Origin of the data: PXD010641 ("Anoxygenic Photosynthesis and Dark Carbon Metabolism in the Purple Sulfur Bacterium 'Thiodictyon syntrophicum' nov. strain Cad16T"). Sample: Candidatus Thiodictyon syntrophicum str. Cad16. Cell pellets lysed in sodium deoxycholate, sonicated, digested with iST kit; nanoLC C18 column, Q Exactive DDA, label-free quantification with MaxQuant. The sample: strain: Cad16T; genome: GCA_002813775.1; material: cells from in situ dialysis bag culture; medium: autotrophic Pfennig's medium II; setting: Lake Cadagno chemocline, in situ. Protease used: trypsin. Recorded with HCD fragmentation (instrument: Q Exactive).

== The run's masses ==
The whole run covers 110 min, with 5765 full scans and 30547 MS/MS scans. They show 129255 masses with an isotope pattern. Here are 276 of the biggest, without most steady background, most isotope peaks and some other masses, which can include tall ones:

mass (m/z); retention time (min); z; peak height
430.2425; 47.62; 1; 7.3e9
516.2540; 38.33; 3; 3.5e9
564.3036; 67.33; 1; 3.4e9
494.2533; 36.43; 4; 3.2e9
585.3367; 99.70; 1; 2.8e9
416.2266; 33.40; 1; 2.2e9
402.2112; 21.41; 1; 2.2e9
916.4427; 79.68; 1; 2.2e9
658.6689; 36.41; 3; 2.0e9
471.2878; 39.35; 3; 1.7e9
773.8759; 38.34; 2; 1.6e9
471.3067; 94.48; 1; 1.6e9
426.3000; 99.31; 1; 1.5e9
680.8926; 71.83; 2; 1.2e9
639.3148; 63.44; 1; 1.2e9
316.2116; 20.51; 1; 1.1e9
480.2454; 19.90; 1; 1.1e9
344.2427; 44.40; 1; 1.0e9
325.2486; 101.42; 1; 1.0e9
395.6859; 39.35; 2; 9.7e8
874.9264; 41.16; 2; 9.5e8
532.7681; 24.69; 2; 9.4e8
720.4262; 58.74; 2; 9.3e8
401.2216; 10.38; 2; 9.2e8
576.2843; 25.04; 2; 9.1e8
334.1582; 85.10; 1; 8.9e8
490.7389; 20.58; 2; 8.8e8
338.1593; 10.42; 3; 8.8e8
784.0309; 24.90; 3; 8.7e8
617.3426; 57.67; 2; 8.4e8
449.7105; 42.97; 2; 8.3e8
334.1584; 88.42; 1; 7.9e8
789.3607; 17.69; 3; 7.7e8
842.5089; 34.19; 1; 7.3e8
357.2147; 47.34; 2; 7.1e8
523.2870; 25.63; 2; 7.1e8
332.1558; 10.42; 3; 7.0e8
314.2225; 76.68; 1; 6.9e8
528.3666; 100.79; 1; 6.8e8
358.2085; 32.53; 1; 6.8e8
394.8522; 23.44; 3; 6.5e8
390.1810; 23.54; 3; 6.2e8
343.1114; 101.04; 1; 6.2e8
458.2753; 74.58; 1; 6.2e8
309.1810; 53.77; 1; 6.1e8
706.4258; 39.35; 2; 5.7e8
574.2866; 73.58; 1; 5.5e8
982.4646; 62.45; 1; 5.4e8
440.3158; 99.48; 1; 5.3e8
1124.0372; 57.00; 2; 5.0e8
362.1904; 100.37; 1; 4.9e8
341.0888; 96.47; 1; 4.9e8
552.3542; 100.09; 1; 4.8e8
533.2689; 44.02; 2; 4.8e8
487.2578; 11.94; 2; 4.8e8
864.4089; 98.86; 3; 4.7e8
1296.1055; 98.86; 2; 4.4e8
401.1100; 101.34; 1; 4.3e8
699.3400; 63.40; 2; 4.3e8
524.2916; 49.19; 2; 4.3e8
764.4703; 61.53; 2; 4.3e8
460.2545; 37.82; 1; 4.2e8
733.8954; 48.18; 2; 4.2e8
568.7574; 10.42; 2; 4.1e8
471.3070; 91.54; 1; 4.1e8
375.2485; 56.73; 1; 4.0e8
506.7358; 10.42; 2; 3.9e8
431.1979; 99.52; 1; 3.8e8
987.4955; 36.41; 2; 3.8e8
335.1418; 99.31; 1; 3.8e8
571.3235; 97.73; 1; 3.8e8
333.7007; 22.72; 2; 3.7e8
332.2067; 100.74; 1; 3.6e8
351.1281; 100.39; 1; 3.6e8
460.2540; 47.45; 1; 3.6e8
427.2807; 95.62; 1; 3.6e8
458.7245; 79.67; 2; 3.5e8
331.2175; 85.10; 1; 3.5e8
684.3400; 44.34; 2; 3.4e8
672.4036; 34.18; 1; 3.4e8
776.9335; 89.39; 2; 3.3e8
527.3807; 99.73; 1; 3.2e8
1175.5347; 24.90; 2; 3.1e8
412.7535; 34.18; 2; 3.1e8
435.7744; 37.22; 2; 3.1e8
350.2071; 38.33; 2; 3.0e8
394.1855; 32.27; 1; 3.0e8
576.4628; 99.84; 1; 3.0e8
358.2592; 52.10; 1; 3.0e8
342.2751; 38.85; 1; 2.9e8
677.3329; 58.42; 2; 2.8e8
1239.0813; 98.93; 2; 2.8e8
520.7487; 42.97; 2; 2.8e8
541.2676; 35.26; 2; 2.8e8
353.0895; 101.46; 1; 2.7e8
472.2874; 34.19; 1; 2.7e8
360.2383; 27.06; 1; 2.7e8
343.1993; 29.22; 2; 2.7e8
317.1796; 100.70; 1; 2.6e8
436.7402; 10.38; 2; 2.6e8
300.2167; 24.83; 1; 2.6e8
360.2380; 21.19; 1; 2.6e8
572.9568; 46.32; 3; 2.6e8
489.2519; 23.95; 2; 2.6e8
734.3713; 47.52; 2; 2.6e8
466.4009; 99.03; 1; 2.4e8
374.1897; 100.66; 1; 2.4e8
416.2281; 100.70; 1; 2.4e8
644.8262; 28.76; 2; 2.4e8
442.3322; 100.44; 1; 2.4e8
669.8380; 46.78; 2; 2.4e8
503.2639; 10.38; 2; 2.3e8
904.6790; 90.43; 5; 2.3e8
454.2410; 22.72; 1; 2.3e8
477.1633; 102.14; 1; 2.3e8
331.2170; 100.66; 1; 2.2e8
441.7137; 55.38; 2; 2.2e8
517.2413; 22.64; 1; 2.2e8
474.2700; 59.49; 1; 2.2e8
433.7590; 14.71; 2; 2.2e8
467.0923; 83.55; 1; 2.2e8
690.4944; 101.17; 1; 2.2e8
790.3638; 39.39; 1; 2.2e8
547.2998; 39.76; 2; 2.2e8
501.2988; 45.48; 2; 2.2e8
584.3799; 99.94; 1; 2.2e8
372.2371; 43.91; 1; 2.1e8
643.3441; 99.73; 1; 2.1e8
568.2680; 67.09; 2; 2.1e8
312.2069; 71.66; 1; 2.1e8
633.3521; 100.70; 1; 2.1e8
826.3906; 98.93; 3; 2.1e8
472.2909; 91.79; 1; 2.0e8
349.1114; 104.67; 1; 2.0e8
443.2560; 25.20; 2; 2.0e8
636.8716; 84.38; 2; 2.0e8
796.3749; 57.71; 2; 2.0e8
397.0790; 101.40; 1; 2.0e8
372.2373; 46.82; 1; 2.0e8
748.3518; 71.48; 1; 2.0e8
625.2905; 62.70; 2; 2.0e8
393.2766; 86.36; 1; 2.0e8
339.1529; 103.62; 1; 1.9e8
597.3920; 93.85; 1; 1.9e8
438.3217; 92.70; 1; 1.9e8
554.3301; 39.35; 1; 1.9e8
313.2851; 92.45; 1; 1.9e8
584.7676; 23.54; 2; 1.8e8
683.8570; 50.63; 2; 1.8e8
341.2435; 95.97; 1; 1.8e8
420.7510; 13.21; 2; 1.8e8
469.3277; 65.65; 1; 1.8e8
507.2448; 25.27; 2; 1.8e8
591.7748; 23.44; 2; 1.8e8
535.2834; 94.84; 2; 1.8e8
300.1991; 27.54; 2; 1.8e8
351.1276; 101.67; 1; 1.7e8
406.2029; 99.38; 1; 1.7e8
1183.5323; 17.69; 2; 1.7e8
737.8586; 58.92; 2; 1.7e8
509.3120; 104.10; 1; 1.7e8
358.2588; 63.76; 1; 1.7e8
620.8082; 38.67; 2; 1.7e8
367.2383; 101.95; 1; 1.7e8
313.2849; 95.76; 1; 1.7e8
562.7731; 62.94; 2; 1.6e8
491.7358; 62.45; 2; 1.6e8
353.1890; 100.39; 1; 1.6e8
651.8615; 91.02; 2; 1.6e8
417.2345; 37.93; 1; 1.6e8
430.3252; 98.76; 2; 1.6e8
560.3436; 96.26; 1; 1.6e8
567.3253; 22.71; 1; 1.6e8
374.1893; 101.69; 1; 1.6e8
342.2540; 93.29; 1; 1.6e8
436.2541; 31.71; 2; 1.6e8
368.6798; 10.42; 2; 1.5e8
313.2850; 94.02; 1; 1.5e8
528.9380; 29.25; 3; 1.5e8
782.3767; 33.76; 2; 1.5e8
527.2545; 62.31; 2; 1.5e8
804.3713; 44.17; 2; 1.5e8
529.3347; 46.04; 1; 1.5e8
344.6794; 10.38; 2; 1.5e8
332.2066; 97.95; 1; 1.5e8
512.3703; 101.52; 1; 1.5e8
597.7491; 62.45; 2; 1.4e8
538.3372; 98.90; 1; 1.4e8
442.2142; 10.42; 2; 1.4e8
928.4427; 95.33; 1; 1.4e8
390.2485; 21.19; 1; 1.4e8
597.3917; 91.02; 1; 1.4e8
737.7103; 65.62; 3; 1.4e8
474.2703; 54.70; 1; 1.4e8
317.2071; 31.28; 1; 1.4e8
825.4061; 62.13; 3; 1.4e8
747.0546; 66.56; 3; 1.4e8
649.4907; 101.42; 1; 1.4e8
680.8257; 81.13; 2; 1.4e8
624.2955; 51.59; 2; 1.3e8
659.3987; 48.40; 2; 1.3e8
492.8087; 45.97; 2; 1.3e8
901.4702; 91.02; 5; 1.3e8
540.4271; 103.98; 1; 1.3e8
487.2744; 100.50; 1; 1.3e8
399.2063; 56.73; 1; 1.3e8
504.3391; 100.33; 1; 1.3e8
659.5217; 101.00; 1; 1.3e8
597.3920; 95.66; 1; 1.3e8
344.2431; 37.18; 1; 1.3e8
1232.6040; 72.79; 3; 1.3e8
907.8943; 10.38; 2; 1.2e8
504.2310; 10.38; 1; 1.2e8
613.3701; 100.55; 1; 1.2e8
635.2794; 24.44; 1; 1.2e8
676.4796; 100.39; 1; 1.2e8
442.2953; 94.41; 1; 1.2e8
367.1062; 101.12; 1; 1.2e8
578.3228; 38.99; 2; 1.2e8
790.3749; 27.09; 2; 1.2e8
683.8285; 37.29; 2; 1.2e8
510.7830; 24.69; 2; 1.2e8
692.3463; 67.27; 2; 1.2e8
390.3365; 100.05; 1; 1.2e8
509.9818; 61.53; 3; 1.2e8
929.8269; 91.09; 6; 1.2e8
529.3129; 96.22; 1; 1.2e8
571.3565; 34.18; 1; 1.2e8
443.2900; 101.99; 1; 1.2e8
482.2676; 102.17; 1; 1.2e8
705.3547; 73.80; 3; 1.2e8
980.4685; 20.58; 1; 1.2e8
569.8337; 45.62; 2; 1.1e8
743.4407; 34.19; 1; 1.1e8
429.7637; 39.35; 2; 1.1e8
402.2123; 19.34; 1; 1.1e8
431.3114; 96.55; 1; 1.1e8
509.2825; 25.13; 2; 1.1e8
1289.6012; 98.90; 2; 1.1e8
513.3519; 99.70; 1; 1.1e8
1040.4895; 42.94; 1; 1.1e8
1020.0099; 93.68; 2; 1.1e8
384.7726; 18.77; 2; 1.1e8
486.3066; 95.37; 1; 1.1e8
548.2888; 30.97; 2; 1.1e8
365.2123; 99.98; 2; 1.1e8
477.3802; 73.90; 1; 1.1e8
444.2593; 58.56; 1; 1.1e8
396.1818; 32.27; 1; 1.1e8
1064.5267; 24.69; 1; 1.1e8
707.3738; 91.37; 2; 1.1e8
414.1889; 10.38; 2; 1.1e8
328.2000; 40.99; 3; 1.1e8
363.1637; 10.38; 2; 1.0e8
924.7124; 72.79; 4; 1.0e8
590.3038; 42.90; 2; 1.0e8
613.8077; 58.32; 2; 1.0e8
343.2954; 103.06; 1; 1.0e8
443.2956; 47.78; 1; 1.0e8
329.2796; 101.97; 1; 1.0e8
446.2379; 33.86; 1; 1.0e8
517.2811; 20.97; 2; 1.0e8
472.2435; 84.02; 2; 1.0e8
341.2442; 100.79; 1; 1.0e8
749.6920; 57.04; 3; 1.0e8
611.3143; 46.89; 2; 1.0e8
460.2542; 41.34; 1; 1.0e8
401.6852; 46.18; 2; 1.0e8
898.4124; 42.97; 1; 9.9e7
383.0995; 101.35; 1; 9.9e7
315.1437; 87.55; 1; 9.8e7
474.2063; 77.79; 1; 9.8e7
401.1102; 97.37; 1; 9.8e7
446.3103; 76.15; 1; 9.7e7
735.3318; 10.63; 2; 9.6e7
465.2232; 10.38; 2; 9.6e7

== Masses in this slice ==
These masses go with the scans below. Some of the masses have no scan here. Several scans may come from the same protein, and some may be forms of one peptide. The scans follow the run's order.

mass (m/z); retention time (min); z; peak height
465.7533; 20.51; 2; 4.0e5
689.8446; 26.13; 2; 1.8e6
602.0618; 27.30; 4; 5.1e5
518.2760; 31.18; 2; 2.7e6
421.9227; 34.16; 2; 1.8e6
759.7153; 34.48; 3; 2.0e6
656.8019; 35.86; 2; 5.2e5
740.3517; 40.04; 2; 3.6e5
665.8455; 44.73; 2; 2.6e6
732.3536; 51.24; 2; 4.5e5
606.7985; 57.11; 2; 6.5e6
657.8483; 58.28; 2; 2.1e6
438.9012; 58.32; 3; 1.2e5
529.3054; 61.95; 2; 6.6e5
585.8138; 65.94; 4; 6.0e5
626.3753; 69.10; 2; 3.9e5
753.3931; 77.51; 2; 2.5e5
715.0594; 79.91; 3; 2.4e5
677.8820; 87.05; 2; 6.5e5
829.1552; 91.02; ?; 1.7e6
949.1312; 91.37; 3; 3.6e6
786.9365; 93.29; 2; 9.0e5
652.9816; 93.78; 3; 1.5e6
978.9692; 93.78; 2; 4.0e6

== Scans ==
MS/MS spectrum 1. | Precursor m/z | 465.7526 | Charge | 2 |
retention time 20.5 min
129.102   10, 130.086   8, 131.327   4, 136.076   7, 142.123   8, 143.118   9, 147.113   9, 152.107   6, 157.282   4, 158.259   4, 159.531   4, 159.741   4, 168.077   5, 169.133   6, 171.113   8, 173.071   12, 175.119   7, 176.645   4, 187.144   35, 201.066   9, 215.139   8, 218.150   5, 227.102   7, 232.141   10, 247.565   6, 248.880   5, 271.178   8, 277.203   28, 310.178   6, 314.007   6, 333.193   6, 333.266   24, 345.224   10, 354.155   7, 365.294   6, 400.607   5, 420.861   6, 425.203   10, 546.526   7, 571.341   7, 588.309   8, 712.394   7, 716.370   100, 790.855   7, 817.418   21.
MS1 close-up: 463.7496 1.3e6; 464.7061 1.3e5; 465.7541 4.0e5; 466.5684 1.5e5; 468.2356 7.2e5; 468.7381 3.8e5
Peptide candidates:
* LTGANEIGR | 99%
Annotated peaks: 143.118 (internal-IG-CO); 171.113 (internal-IG); 175.119 (y1); 187.144 (a2); 215.139 (b2); 232.141 (y2); 345.224 (y3); 588.309 (y5); 716.370 (y7); 817.418 (y8)

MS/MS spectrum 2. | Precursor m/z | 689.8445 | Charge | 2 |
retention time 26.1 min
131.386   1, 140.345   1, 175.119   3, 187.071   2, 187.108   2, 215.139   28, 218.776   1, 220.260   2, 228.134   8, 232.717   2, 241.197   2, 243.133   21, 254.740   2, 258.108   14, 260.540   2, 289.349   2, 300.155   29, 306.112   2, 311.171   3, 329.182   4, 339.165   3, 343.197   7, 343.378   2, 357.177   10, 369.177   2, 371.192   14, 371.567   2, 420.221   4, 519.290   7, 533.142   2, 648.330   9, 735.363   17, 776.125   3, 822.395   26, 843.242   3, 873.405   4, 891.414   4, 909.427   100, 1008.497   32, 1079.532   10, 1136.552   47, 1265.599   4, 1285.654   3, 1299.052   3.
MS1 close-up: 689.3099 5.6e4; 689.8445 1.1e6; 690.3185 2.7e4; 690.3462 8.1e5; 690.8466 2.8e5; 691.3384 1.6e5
Peptide candidates:
* IEGAVSSSEVSSAR | 99%
Annotated peaks: 175.119 (y1); 187.071 (internal-EG); 187.108 (internal-VS); 215.139 (a2); 228.134 (internal-GAV); 243.133 (b2); 258.108 (internal-EGA); 300.155 (b3); 343.197 (a4); 357.177 (internal-EGAV); 371.192 (b4); 420.221 (y4); 519.290 (y5); 648.330 (y6); 735.363 (y7); 822.395 (y8); 891.414 (y9-H2O); 909.427 (y9); 1008.497 (y10); 1079.532 (y11); 1136.552 (y12); 1265.599 (y13)

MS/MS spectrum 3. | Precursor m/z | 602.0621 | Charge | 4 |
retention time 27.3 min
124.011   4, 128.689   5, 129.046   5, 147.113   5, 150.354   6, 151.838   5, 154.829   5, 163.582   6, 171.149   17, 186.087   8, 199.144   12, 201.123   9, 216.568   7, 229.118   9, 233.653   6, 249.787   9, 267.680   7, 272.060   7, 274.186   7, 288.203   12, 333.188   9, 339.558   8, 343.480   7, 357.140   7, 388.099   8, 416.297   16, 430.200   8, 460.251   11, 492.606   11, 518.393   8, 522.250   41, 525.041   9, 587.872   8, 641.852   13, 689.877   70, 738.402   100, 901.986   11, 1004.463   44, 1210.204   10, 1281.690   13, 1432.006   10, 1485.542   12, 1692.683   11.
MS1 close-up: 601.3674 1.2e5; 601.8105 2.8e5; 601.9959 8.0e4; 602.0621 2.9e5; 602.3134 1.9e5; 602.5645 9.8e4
Peptide candidates:
* VEGTQSAGQAPPPQLTSSHDIRK as its M+1 isotope | 90%
Annotated peaks: 147.113 (y1); 186.087 (internal-GQ); 201.123 (a2); 229.118 (b2); 416.297 (y3); 460.251 (y12+++); 492.606 (y13+++); 689.877 (y12++); 738.402 (y13++); 901.986 (y17++); 1281.690 (y11)

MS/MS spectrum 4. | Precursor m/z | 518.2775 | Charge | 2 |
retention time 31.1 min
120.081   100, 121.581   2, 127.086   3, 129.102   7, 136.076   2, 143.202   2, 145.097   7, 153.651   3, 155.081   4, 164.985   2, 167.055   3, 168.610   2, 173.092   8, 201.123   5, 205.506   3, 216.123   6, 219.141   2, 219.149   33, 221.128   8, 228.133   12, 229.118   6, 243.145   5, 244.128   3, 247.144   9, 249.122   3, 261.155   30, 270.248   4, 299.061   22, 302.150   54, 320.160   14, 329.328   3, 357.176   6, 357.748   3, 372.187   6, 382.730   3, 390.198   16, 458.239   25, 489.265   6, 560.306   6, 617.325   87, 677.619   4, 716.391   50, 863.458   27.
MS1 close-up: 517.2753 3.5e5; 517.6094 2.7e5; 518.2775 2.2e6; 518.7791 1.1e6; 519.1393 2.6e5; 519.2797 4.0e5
Peptide candidates:
* ATFVGAVENK | 99%
Annotated peaks: 120.081 (immonium F); 129.102 (y1-H2O); 145.097 (a2); 155.081 (b2-H2O); 173.092 (b2); 201.123 (internal-VE-CO); 219.149 (internal-FV-CO); 221.128 (internal-TF-CO); 228.133 (internal-VGA); 229.118 (internal-VE); 243.145 (y2-H2O); 244.128 (y2-NH3); 247.144 (internal-FV); 249.122 (internal-TF); 261.155 (y2); 302.150 (b3-H2O); 320.160 (b3); 357.176 (internal-GAVE); 372.187 (y3-H2O); 390.198 (y3); 458.239 (b5-H2O); 489.265 (y4); 560.306 (y5); 617.325 (y6); 716.391 (y7); 863.458 (y8)

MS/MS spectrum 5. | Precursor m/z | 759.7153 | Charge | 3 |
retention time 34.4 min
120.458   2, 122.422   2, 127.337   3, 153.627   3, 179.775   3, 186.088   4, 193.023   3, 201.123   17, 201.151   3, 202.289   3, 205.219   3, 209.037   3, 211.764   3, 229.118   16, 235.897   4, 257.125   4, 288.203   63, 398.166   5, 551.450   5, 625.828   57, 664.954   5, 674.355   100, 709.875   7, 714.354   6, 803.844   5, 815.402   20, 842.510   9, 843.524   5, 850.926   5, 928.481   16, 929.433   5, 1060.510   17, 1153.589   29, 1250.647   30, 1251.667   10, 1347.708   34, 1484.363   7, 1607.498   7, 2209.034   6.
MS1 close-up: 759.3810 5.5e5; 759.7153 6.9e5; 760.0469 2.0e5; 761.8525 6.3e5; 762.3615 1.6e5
Peptide candidates:
* VEGTQSAGQAPPPQLTSSHDIR as its M+1 isotope | 90%
Annotated peaks: 186.088 (internal-GQ); 201.123 (a2); 229.118 (b2); 257.125 (internal-AGQ); 288.203 (y2); 625.828 (y11++); 674.355 (y12++); 709.875 (y13++); 714.354 (y6); 815.402 (y7); 928.481 (y8); 929.433 (b10); 1153.589 (y10); 1250.647 (y11); 1347.708 (y12)

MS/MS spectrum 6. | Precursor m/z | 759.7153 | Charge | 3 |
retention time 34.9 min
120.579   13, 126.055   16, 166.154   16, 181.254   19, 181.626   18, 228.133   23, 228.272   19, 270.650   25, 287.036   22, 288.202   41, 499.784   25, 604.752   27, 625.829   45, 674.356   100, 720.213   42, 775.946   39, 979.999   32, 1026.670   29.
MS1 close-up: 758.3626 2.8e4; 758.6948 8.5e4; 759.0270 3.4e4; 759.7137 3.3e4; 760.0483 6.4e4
Peptide candidates:
* VEGTQSAGQAPPPQLTSSHDIR as its M+1 isotope | 60%
Annotated peaks: 270.650 (y4++); 288.202 (y2); 625.829 (y11++); 674.356 (y12++)

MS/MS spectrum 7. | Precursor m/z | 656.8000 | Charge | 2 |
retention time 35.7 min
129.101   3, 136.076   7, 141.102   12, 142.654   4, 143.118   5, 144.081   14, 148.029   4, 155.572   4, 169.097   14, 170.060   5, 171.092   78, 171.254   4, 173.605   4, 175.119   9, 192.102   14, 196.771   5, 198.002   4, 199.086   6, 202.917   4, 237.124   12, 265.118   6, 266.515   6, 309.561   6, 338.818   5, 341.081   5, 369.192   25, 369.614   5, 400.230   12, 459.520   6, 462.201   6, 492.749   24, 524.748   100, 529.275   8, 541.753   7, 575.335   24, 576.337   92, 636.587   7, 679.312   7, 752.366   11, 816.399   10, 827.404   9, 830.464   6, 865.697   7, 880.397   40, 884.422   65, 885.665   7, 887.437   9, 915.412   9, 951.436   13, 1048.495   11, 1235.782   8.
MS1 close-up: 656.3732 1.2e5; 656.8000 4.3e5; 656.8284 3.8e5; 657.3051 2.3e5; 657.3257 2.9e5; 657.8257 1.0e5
Peptide candidates:
* YTPAGFM(+15.99)EPQR | 75%
Annotated peaks: 136.076 (immonium Y); 175.119 (y1); 237.124 (a2); 265.118 (b2); 400.230 (y3); 492.749 (y9-CH4SO++); 524.748 (y9++); 529.275 (y4); 816.399 (y7-CH4SO); 880.397 (y7); 887.437 (y8-CH4SO); 951.436 (y8); 1048.495 (y9)

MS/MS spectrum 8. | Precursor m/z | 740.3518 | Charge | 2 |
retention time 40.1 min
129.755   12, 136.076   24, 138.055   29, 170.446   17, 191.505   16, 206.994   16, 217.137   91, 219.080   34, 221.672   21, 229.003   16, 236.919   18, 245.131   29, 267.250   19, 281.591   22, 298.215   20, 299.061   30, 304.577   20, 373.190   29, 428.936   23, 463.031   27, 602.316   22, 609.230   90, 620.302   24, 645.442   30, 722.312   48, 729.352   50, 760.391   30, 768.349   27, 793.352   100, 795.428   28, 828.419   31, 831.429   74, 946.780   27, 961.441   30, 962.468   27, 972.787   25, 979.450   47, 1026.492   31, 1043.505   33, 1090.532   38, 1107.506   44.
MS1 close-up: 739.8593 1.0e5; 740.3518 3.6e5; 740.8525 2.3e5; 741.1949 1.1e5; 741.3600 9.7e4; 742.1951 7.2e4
Peptide candidates:
* MIQQSVALGDM(+15.99)DR | 99%
Annotated peaks: 217.137 (a2); 245.131 (b2); 373.190 (b3); 609.230 (y5); 722.312 (y6); 729.352 (y7-CH4SO); 793.352 (y7); 828.419 (y8-CH4SO); 961.441 (y9-H2O); 979.450 (y9); 1026.492 (b10-NH3); 1043.505 (y10-CH4SO); 1107.506 (y10)

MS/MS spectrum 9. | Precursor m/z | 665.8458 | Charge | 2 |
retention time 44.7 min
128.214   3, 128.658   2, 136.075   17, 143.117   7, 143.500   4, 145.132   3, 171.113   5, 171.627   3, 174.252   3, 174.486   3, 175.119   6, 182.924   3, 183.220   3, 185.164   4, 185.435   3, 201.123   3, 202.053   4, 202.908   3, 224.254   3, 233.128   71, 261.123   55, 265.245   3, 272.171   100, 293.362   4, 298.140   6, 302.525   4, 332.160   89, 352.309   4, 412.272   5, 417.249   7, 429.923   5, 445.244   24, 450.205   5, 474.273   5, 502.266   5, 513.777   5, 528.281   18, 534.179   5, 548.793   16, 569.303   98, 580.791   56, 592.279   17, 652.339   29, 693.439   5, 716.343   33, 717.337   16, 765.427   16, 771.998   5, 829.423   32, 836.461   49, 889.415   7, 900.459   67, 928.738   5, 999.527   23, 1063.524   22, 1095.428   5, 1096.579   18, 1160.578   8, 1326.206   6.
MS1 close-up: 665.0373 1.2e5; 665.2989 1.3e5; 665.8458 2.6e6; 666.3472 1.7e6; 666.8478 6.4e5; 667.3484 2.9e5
Peptide candidates:
* VAPYALM(+15.99)PAEPR | 99%
Annotated peaks: 136.075 (immonium Y); 143.117 (a2); 171.113 (b2); 175.119 (y1); 233.128 (internal-PY-CO); 261.123 (internal-PY); 272.171 (y2); 298.140 (internal-PAE); 332.160 (internal-APY); 445.244 (internal-PYAL); 474.273 (a5); 502.266 (b5); 548.793 (y10-CH4SO++); 569.303 (y5); 580.791 (y10++); 592.279 (internal-PYALM(+15.99)); 652.339 (y6-CH4SO); 716.343 (y6); 765.427 (y7-CH4SO); 829.423 (y7); 836.461 (y8-CH4SO); 900.459 (y8); 999.527 (y9-CH4SO); 1063.524 (y9); 1096.579 (y10-CH4SO); 1160.578 (y10)

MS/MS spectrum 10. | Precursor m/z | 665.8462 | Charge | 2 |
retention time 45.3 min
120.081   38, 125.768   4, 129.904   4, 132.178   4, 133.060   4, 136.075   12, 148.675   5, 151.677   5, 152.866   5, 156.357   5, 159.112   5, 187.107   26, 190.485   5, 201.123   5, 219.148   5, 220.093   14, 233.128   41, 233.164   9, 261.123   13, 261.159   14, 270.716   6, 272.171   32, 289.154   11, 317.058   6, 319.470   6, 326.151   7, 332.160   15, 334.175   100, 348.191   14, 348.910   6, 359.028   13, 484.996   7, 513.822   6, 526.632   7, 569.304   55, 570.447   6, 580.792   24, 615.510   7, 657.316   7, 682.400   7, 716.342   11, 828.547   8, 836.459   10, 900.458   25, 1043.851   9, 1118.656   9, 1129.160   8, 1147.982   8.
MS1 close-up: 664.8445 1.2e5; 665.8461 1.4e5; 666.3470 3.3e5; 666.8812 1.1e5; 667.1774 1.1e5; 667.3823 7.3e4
The same precursor as scan 9. Recurring here: that scan's y2, y5, y6, y8 and y10++.
Peptide candidates:
* VAPYALM(+15.99)PAEPR | 90%
Annotated peaks: 136.075 (immonium Y); 272.171 (y2); 332.160 (internal-APY); 348.191 (internal-YAL); 569.304 (y5); 580.792 (y10++); 716.342 (y6); 836.459 (y8-CH4SO); 900.458 (y8)

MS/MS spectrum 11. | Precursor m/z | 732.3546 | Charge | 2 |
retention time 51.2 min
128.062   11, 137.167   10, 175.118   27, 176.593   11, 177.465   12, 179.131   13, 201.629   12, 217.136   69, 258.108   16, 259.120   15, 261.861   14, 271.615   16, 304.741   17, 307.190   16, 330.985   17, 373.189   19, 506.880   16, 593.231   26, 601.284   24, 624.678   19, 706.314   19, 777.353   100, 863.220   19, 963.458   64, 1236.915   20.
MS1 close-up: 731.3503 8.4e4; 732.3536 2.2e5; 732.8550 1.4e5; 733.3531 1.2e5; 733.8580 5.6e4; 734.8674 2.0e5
Relative to scan 8, this peptide measures about 15.99 Da lighter. Recurring here: that scan's b3. Moved by the same mass: that scan's y5 to 593.231, y6 to 706.314, y7 to 777.353, y9 to 963.458.
Peptide candidates:
* MIQQSVALGDMDR | 99%
Annotated peaks: 175.118 (y1); 217.136 (a2); 373.189 (b3); 593.231 (y5); 601.284 (y11-H2O++); 706.314 (y6); 777.353 (y7); 963.458 (y9)

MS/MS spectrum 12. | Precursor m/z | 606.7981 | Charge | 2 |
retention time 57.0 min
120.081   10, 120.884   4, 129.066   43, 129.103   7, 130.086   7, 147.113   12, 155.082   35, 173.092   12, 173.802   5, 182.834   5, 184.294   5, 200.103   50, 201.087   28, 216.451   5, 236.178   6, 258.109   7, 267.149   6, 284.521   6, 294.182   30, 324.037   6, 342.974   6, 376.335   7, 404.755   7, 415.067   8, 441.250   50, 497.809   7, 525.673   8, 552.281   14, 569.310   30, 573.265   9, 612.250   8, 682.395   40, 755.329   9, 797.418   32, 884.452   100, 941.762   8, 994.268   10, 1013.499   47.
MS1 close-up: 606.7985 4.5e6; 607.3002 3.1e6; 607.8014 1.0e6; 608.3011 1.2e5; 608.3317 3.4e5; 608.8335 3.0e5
Peptide candidates:
* AGAESDIQFFK | 99%
Annotated peaks: 120.081 (immonium F); 129.066 (b2); 129.103 (y1-H2O); 130.086 (y1-NH3); 147.113 (y1); 173.092 (internal-AE-CO); 200.103 (b3); 201.087 (internal-AE); 258.109 (internal-GAE); 294.182 (y2); 441.250 (y3); 552.281 (y4-NH3); 569.310 (y4); 682.395 (y5); 797.418 (y6); 884.452 (y7); 1013.499 (y8)

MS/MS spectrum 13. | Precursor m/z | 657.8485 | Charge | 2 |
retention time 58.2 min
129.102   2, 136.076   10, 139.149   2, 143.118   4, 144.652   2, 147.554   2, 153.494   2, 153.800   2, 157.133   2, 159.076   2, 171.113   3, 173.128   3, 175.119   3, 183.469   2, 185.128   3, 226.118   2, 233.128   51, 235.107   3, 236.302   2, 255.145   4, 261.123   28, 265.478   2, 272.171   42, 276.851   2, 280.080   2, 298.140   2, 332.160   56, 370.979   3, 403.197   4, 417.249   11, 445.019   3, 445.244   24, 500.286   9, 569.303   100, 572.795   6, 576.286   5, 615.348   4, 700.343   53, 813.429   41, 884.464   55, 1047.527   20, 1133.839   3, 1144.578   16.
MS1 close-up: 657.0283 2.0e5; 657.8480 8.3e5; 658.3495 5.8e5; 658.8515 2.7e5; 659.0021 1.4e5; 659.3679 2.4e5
Against scan 9, this peptide measures about 15.99 Da lighter. The peaks in common include scan 9's b2, y1, y2 and y5. Shifted by that mass: scan 9's y6 to 700.343, y7 to 813.429, y8 to 884.464, y9 to 1047.527, y10 to 1144.578.
Peptide candidates:
* VAPYALMPAEPR | 99%
Annotated peaks: 136.076 (immonium Y); 143.118 (a2); 157.133 (internal-AL-CO); 171.113 (b2); 175.119 (y1); 185.128 (internal-AL); 233.128 (internal-PY-CO); 235.107 (internal-YA); 255.145 (y2-NH3); 261.123 (internal-PY); 272.171 (y2); 298.140 (internal-PAE); 332.160 (internal-APY); 403.197 (internal-APYA); 445.244 (internal-PYAL); 569.303 (y5); 572.795 (y10++); 576.286 (internal-PYALM); 615.348 (b6); 700.343 (y6); 813.429 (y7); 884.464 (y8); 1047.527 (y9); 1144.578 (y10)

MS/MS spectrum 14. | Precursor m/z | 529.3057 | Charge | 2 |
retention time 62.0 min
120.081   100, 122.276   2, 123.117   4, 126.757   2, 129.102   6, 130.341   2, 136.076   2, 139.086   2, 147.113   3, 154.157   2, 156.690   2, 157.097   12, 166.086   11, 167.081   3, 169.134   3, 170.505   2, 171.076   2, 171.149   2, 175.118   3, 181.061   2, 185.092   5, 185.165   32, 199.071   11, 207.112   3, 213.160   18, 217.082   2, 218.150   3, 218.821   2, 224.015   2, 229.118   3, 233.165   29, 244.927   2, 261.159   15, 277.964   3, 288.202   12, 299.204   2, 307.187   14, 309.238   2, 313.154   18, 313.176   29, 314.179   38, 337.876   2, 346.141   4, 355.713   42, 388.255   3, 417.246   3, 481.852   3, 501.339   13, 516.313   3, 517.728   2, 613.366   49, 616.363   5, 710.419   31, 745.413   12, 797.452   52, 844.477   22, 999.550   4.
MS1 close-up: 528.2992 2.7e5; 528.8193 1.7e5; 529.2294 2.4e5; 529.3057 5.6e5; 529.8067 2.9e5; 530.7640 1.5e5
Peptide candidates:
* FLSPPVELR | 99%
Annotated peaks: 120.081 (immonium F); 157.097 (internal-SP-CO); 167.081 (internal-SP-H2O); 175.118 (y1); 185.092 (internal-SP); 229.118 (internal-VE); 233.165 (a2); 261.159 (b2); 288.202 (y2); 307.187 (y5++); 355.713 (y6++); 417.246 (y3); 516.313 (y4); 613.366 (y5); 710.419 (y6); 797.452 (y7)

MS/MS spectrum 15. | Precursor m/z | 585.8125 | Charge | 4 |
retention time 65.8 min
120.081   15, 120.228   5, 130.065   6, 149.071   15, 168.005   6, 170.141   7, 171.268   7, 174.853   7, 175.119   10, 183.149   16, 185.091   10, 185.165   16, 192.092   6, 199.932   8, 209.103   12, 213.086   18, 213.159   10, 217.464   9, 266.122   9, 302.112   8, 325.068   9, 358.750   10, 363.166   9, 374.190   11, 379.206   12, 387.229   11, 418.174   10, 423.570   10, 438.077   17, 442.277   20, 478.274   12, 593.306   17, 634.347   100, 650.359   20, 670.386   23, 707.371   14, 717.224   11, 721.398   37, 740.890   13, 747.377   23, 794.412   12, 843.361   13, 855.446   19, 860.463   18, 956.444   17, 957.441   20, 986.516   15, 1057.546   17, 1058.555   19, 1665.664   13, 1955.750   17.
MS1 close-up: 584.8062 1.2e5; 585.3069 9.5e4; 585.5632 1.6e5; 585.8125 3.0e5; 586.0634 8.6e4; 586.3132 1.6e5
Peptide candidates:
* AHGLVDPGLPDPIAQHAATGVFR as its M+1 isotope | 99%
Annotated peaks: 120.081 (immonium F); 175.119 (y1); 185.091 (internal-DP-CO); 185.165 (internal-LV-CO); 209.103 (b2); 213.086 (internal-DP); 213.159 (internal-LV); 266.122 (b3); 374.190 (b8++); 379.206 (b4); 478.274 (b5); 593.306 (b6); 634.347 (y12++); 650.359 (y6); 721.398 (y7); 747.377 (b8); 860.463 (b9); 986.516 (y9); 1057.546 (y10); 1058.555 (y10 isotope)

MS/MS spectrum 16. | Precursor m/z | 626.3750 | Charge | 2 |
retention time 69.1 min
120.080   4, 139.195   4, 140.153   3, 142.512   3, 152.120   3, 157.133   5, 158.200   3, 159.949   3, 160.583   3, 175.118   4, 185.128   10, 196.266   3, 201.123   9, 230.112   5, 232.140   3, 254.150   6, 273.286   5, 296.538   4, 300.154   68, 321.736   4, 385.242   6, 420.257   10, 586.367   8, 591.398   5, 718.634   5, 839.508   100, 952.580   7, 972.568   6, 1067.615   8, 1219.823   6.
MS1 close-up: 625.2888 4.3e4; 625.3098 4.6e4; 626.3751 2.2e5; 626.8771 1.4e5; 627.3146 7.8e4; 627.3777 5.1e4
Peptide candidates:
* LADLPGVIIQGR | 99%
Annotated peaks: 157.133 (a2); 175.118 (y1); 185.128 (b2); 232.140 (y2); 254.150 (internal-PGV); 300.154 (b3); 420.257 (y8++); 586.367 (y5); 839.508 (y8); 952.580 (y9); 1067.615 (y10)

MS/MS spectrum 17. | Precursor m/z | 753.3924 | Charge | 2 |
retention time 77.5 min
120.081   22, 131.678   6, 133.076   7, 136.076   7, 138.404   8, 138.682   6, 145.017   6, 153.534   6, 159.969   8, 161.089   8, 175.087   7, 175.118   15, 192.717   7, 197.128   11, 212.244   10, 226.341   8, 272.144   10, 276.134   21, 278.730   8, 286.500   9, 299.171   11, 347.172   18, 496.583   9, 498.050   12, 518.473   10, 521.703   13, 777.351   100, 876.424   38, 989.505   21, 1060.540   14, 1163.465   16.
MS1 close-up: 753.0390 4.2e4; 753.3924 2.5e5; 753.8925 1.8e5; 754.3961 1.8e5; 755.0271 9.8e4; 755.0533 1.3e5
Peptide candidates:
* FAGAVALVPAGFDDR | 99%
Annotated peaks: 120.081 (immonium F); 175.118 (y1); 197.128 (internal-VP); 276.134 (b3); 299.171 (internal-AGAV); 347.172 (b4); 777.351 (y7); 876.424 (y8); 989.505 (y9); 1060.540 (y10)

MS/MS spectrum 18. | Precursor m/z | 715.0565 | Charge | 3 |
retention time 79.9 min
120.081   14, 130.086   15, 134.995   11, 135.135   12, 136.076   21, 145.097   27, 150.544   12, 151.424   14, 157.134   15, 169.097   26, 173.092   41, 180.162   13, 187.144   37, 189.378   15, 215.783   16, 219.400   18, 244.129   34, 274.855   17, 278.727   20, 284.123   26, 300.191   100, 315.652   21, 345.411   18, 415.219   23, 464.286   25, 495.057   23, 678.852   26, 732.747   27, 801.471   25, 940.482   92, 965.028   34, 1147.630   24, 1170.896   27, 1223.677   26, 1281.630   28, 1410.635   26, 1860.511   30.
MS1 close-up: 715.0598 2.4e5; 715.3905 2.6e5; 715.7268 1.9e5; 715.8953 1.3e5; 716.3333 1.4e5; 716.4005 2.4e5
Peptide candidates:
* TAALQLANHLGLPYSEGFIK | 90%
Annotated peaks: 120.081 (immonium F); 130.086 (y1-NH3); 136.076 (immonium Y); 145.097 (a2); 173.092 (b2); 244.129 (b3); 464.286 (y4); 940.482 (y8); 1223.677 (y11)

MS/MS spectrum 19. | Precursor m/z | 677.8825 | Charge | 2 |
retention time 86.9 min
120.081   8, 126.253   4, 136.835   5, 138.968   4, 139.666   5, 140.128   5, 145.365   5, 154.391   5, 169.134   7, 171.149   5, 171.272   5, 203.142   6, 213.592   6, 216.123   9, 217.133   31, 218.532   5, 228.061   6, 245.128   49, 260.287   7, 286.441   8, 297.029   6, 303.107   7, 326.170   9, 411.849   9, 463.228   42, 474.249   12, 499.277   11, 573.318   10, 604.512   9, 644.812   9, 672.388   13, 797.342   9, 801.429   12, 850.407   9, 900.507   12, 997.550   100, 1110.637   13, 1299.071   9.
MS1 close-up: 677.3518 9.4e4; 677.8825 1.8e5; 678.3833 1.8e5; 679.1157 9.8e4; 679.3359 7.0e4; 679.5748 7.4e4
Peptide candidates:
* FPLPVEVVPMAR | 99%
Annotated peaks: 120.081 (immonium F); 217.133 (a2); 245.128 (b2); 326.170 (internal-PVE); 474.249 (y4); 499.277 (y9++); 573.318 (y5); 672.388 (y6); 801.429 (y7); 997.550 (y9); 1110.637 (y10)

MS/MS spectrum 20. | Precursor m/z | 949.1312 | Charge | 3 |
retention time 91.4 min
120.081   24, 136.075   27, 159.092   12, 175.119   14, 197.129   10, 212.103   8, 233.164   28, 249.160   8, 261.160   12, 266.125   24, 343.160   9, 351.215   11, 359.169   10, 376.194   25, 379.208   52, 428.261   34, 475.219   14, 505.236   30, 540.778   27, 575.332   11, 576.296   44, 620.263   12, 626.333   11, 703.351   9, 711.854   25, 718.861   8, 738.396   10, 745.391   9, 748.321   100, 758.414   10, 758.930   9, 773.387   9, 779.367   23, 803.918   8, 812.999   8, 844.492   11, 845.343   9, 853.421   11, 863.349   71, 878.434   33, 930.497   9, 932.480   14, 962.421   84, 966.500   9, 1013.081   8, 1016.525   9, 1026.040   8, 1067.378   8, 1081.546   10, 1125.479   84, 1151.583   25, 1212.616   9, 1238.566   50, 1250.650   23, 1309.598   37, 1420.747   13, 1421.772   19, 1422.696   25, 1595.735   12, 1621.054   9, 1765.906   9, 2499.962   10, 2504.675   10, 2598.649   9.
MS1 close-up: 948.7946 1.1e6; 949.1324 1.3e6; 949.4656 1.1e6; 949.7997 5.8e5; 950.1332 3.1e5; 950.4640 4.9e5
Peptide candidates:
* AHGIPVYDLNAVGDLALYVDGADESNR as its M+1 isotope | 99%
Annotated peaks: 136.075 (immonium Y); 175.119 (y1); 197.129 (internal-PV); 266.125 (b3); 343.160 (internal-DLN); 351.215 (a4); 359.169 (y3-NH3); 376.194 (y3); 379.208 (b4); 475.219 (internal-PVYD); 505.236 (y4); 540.778 (b10++); 575.332 (b6); 576.296 (b11++); 620.263 (y5); 711.854 (b14++); 738.396 (b7); 748.321 (y7); 803.918 (b16++); 845.343 (y8-H2O); 853.421 (b8); 863.349 (y8); 962.421 (y9); 966.500 (b9); 1125.479 (y10); 1151.583 (b11); 1238.566 (y11); 1250.650 (b12); 1309.598 (y12); 1422.696 (b14)

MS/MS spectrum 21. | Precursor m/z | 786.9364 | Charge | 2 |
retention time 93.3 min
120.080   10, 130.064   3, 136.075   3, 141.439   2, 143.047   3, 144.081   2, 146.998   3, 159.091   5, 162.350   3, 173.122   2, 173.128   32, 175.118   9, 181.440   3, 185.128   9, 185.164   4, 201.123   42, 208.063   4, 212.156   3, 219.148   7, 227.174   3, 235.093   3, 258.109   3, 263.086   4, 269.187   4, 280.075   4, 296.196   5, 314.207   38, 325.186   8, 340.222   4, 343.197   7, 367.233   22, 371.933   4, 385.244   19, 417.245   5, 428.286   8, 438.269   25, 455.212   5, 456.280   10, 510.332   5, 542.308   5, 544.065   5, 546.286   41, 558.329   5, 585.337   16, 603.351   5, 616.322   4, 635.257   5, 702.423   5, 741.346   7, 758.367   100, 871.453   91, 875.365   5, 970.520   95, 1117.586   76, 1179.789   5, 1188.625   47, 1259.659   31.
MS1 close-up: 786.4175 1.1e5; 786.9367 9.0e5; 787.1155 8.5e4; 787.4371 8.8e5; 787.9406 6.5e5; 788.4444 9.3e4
Peptide candidates:
* SLLAAFVIPDELER | 99%
Annotated peaks: 120.080 (immonium F); 173.128 (a2); 175.118 (y1); 185.128 (internal-LA); 201.123 (b2); 227.174 (internal-LL); 296.196 (b3-H2O); 314.207 (b3); 367.233 (b4-H2O); 385.244 (b4); 417.245 (y3); 428.286 (a5); 438.269 (b5-H2O); 455.212 (internal-IPDE); 456.280 (b5); 546.286 (y4); 585.337 (b6-H2O); 603.351 (b6); 702.423 (b7); 741.346 (y6-NH3); 758.367 (y6); 871.453 (y7); 970.520 (y8); 1117.586 (y9); 1188.625 (y10); 1259.659 (y11)

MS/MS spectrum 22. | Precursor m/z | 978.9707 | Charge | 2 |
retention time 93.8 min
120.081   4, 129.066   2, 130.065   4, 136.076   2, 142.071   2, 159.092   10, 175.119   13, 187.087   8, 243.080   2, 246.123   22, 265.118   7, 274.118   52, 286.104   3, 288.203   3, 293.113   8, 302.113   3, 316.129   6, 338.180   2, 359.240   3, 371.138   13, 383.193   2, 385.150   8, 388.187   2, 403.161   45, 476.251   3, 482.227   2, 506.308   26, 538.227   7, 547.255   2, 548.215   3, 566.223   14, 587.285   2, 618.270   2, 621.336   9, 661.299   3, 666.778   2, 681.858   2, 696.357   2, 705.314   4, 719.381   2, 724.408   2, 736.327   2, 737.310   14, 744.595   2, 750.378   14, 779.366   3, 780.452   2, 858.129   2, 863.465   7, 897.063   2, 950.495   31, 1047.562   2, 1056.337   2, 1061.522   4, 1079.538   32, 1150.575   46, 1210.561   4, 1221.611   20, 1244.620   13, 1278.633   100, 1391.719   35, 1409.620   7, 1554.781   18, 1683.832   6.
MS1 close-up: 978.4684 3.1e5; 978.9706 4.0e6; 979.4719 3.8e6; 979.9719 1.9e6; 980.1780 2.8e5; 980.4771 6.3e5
Peptide candidates:
* SWEYLGAAESIEDFALR | 99%
Annotated peaks: 120.081 (immonium F); 129.066 (internal-GA); 136.076 (immonium Y); 159.092 (immonium W); 175.119 (y1); 246.123 (a2); 265.118 (internal-EY-CO); 274.118 (b2); 288.203 (y2); 293.113 (internal-EY); 316.129 (internal-WE); 359.240 (y3); 385.150 (b3-H2O); 403.161 (b3); 506.308 (y4); 538.227 (a4); 548.215 (b4-H2O); 566.223 (b4); 621.336 (y5); 661.299 (b5-H2O); 696.357 (y13++); 736.327 (b6); 750.378 (y6); 863.465 (y7); 950.495 (y8); 1061.522 (y9-H2O); 1079.538 (y9); 1150.575 (y10); 1221.611 (y11); 1278.633 (y12); 1391.719 (y13); 1554.781 (y14); 1683.832 (y15)

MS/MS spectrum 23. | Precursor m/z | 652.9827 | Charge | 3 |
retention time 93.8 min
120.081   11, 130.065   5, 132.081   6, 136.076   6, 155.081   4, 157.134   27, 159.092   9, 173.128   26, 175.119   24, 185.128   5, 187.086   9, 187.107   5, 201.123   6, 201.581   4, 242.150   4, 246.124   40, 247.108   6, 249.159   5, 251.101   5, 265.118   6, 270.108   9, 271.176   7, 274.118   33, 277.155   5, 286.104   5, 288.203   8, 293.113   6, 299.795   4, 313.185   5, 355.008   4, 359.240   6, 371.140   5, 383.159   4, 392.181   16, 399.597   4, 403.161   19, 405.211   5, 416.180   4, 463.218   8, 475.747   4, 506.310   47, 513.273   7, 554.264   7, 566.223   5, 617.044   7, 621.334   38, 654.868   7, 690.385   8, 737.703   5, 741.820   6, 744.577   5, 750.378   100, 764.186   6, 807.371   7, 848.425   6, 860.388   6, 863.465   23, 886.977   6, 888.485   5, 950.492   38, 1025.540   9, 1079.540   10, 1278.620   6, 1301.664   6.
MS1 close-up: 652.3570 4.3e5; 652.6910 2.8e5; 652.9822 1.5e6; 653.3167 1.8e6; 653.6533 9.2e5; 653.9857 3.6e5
The same neutral mass as scan 22, at another charge and at about the same time. Shared peaks include that scan's y3, y4, y5, y6, y7, y8, y9 and y12.
Peptide candidates:
* SWEYLGAAESIEDFALR | 99%
Annotated peaks: 120.081 (immonium F); 136.076 (immonium Y); 157.134 (internal-AL-CO); 159.092 (immonium W); 173.128 (internal-SI-CO); 175.119 (y1); 185.128 (internal-AL); 201.123 (internal-SI); 242.150 (internal-LGA); 246.124 (a2); 249.159 (internal-YL-CO); 265.118 (internal-EY-CO); 271.176 (y2-NH3); 274.118 (b2); 277.155 (internal-YL); 288.203 (y2); 293.113 (internal-EY); 313.185 (internal-LGAA); 359.240 (y3); 403.161 (b3); 405.211 (internal-YLGA); 463.218 (internal-EYLG); 475.747 (y8++); 506.310 (y4); 566.223 (b4); 621.334 (y5); 750.378 (y6); 807.371 (b7); 860.388 (b8-H2O); 863.465 (y7); 950.492 (y8); 1079.540 (y9); 1278.620 (y12)

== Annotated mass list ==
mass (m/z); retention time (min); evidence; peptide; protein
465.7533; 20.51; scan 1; LTGANEIGR; Proline iminopeptidase (A0A2K8UFK1)
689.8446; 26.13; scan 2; IEGAVSSSEVSSAR; rpiA
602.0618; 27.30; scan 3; VEGTQSAGQAPPPQLTSSHDIRK as its M+1 isotope; Uncharacterized protein (A0A2K8UIL8)
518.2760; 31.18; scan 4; ATFVGAVENK; Transcriptional regulator (A0A2K8U1Z8)
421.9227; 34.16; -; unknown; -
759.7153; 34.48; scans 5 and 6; VEGTQSAGQAPPPQLTSSHDIR as its M+1 isotope; Uncharacterized protein (A0A2K8UIL8)
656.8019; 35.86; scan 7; YTPAGFM(+15.99)EPQR (uncertain); Transcriptional regulator (A0A2K8U1Z8), if the peptide is right
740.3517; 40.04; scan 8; MIQQSVALGDM(+15.99)DR; Transcriptional regulator (A0A2K8U1Z8)
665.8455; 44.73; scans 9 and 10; VAPYALM(+15.99)PAEPR; Uncharacterized protein (A0A2K8UIL8)
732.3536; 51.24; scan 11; MIQQSVALGDMDR; Transcriptional regulator (A0A2K8U1Z8)
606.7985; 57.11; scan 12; AGAESDIQFFK; Uncharacterized protein (A0A2K8UIL8)
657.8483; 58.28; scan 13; VAPYALMPAEPR; Uncharacterized protein (A0A2K8UIL8)
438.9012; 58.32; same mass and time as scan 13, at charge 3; VAPYALMPAEPR; Uncharacterized protein (A0A2K8UIL8)
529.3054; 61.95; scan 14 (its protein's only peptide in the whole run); FLSPPVELR; Maltose/maltodextrin transport system permease protein (A0A2K8U1V5) (rests on one peptide)
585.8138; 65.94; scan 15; AHGLVDPGLPDPIAQHAATGVFR as its M+1 isotope; Transcriptional regulator (A0A2K8U1Z8)
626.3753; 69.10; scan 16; LADLPGVIIQGR; Proline iminopeptidase (A0A2K8UFK1)
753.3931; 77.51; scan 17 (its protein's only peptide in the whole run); FAGAVALVPAGFDDR; Formate transporter FocA (A0A2K8UE60) (rests on one peptide)
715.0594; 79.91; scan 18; TAALQLANHLGLPYSEGFIK; purF
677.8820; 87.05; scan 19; FPLPVEVVPMAR; rpiA
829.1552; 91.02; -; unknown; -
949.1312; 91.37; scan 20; AHGIPVYDLNAVGDLALYVDGADESNR as its M+1 isotope; rpiA
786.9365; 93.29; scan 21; SLLAAFVIPDELER; Transcriptional regulator (A0A2K8U1Z8)
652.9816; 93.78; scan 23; SWEYLGAAESIEDFALR; Uncharacterized protein (A0A2K8UIL8)
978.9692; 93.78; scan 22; SWEYLGAAESIEDFALR; Uncharacterized protein (A0A2K8UIL8)

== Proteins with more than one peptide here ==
- Scans 1 and 16: 2 peptides of Proline iminopeptidase (THSYN_27580, A0A2K8UFK1, Candidatus Thiodictyon). These scans cover residues 186-194 and 256-267 of its 320 residues.
- Scans 2, 19 and 20: 3 peptides of Ribose-5-phosphate isomerase A (rpiA, A0A2K8U254, Candidatus Thiodictyon). These scans cover residues 45-58, 61-87 and 128-139 of its 219 residues.
- Scans 3, 5, 9, 10, 12, 13, 22 and 23: 5 peptides of Uncharacterized protein (THSYN_31060, A0A2K8UIL8, Candidatus Thiodictyon). These scans cover residues 15-31, 50-60 and 64-98 of its 132 residues. Scan 6 may belong here too.
- Scans 4, 8, 11, 15 and 21: 4 peptides of Transcriptional regulator (THSYN_00310, A0A2K8U1Z8, Candidatus Thiodictyon). These scans cover residues 95-108, 202-224, 293-305 and 323-332 of its 332 residues. Scan 7 may belong here too.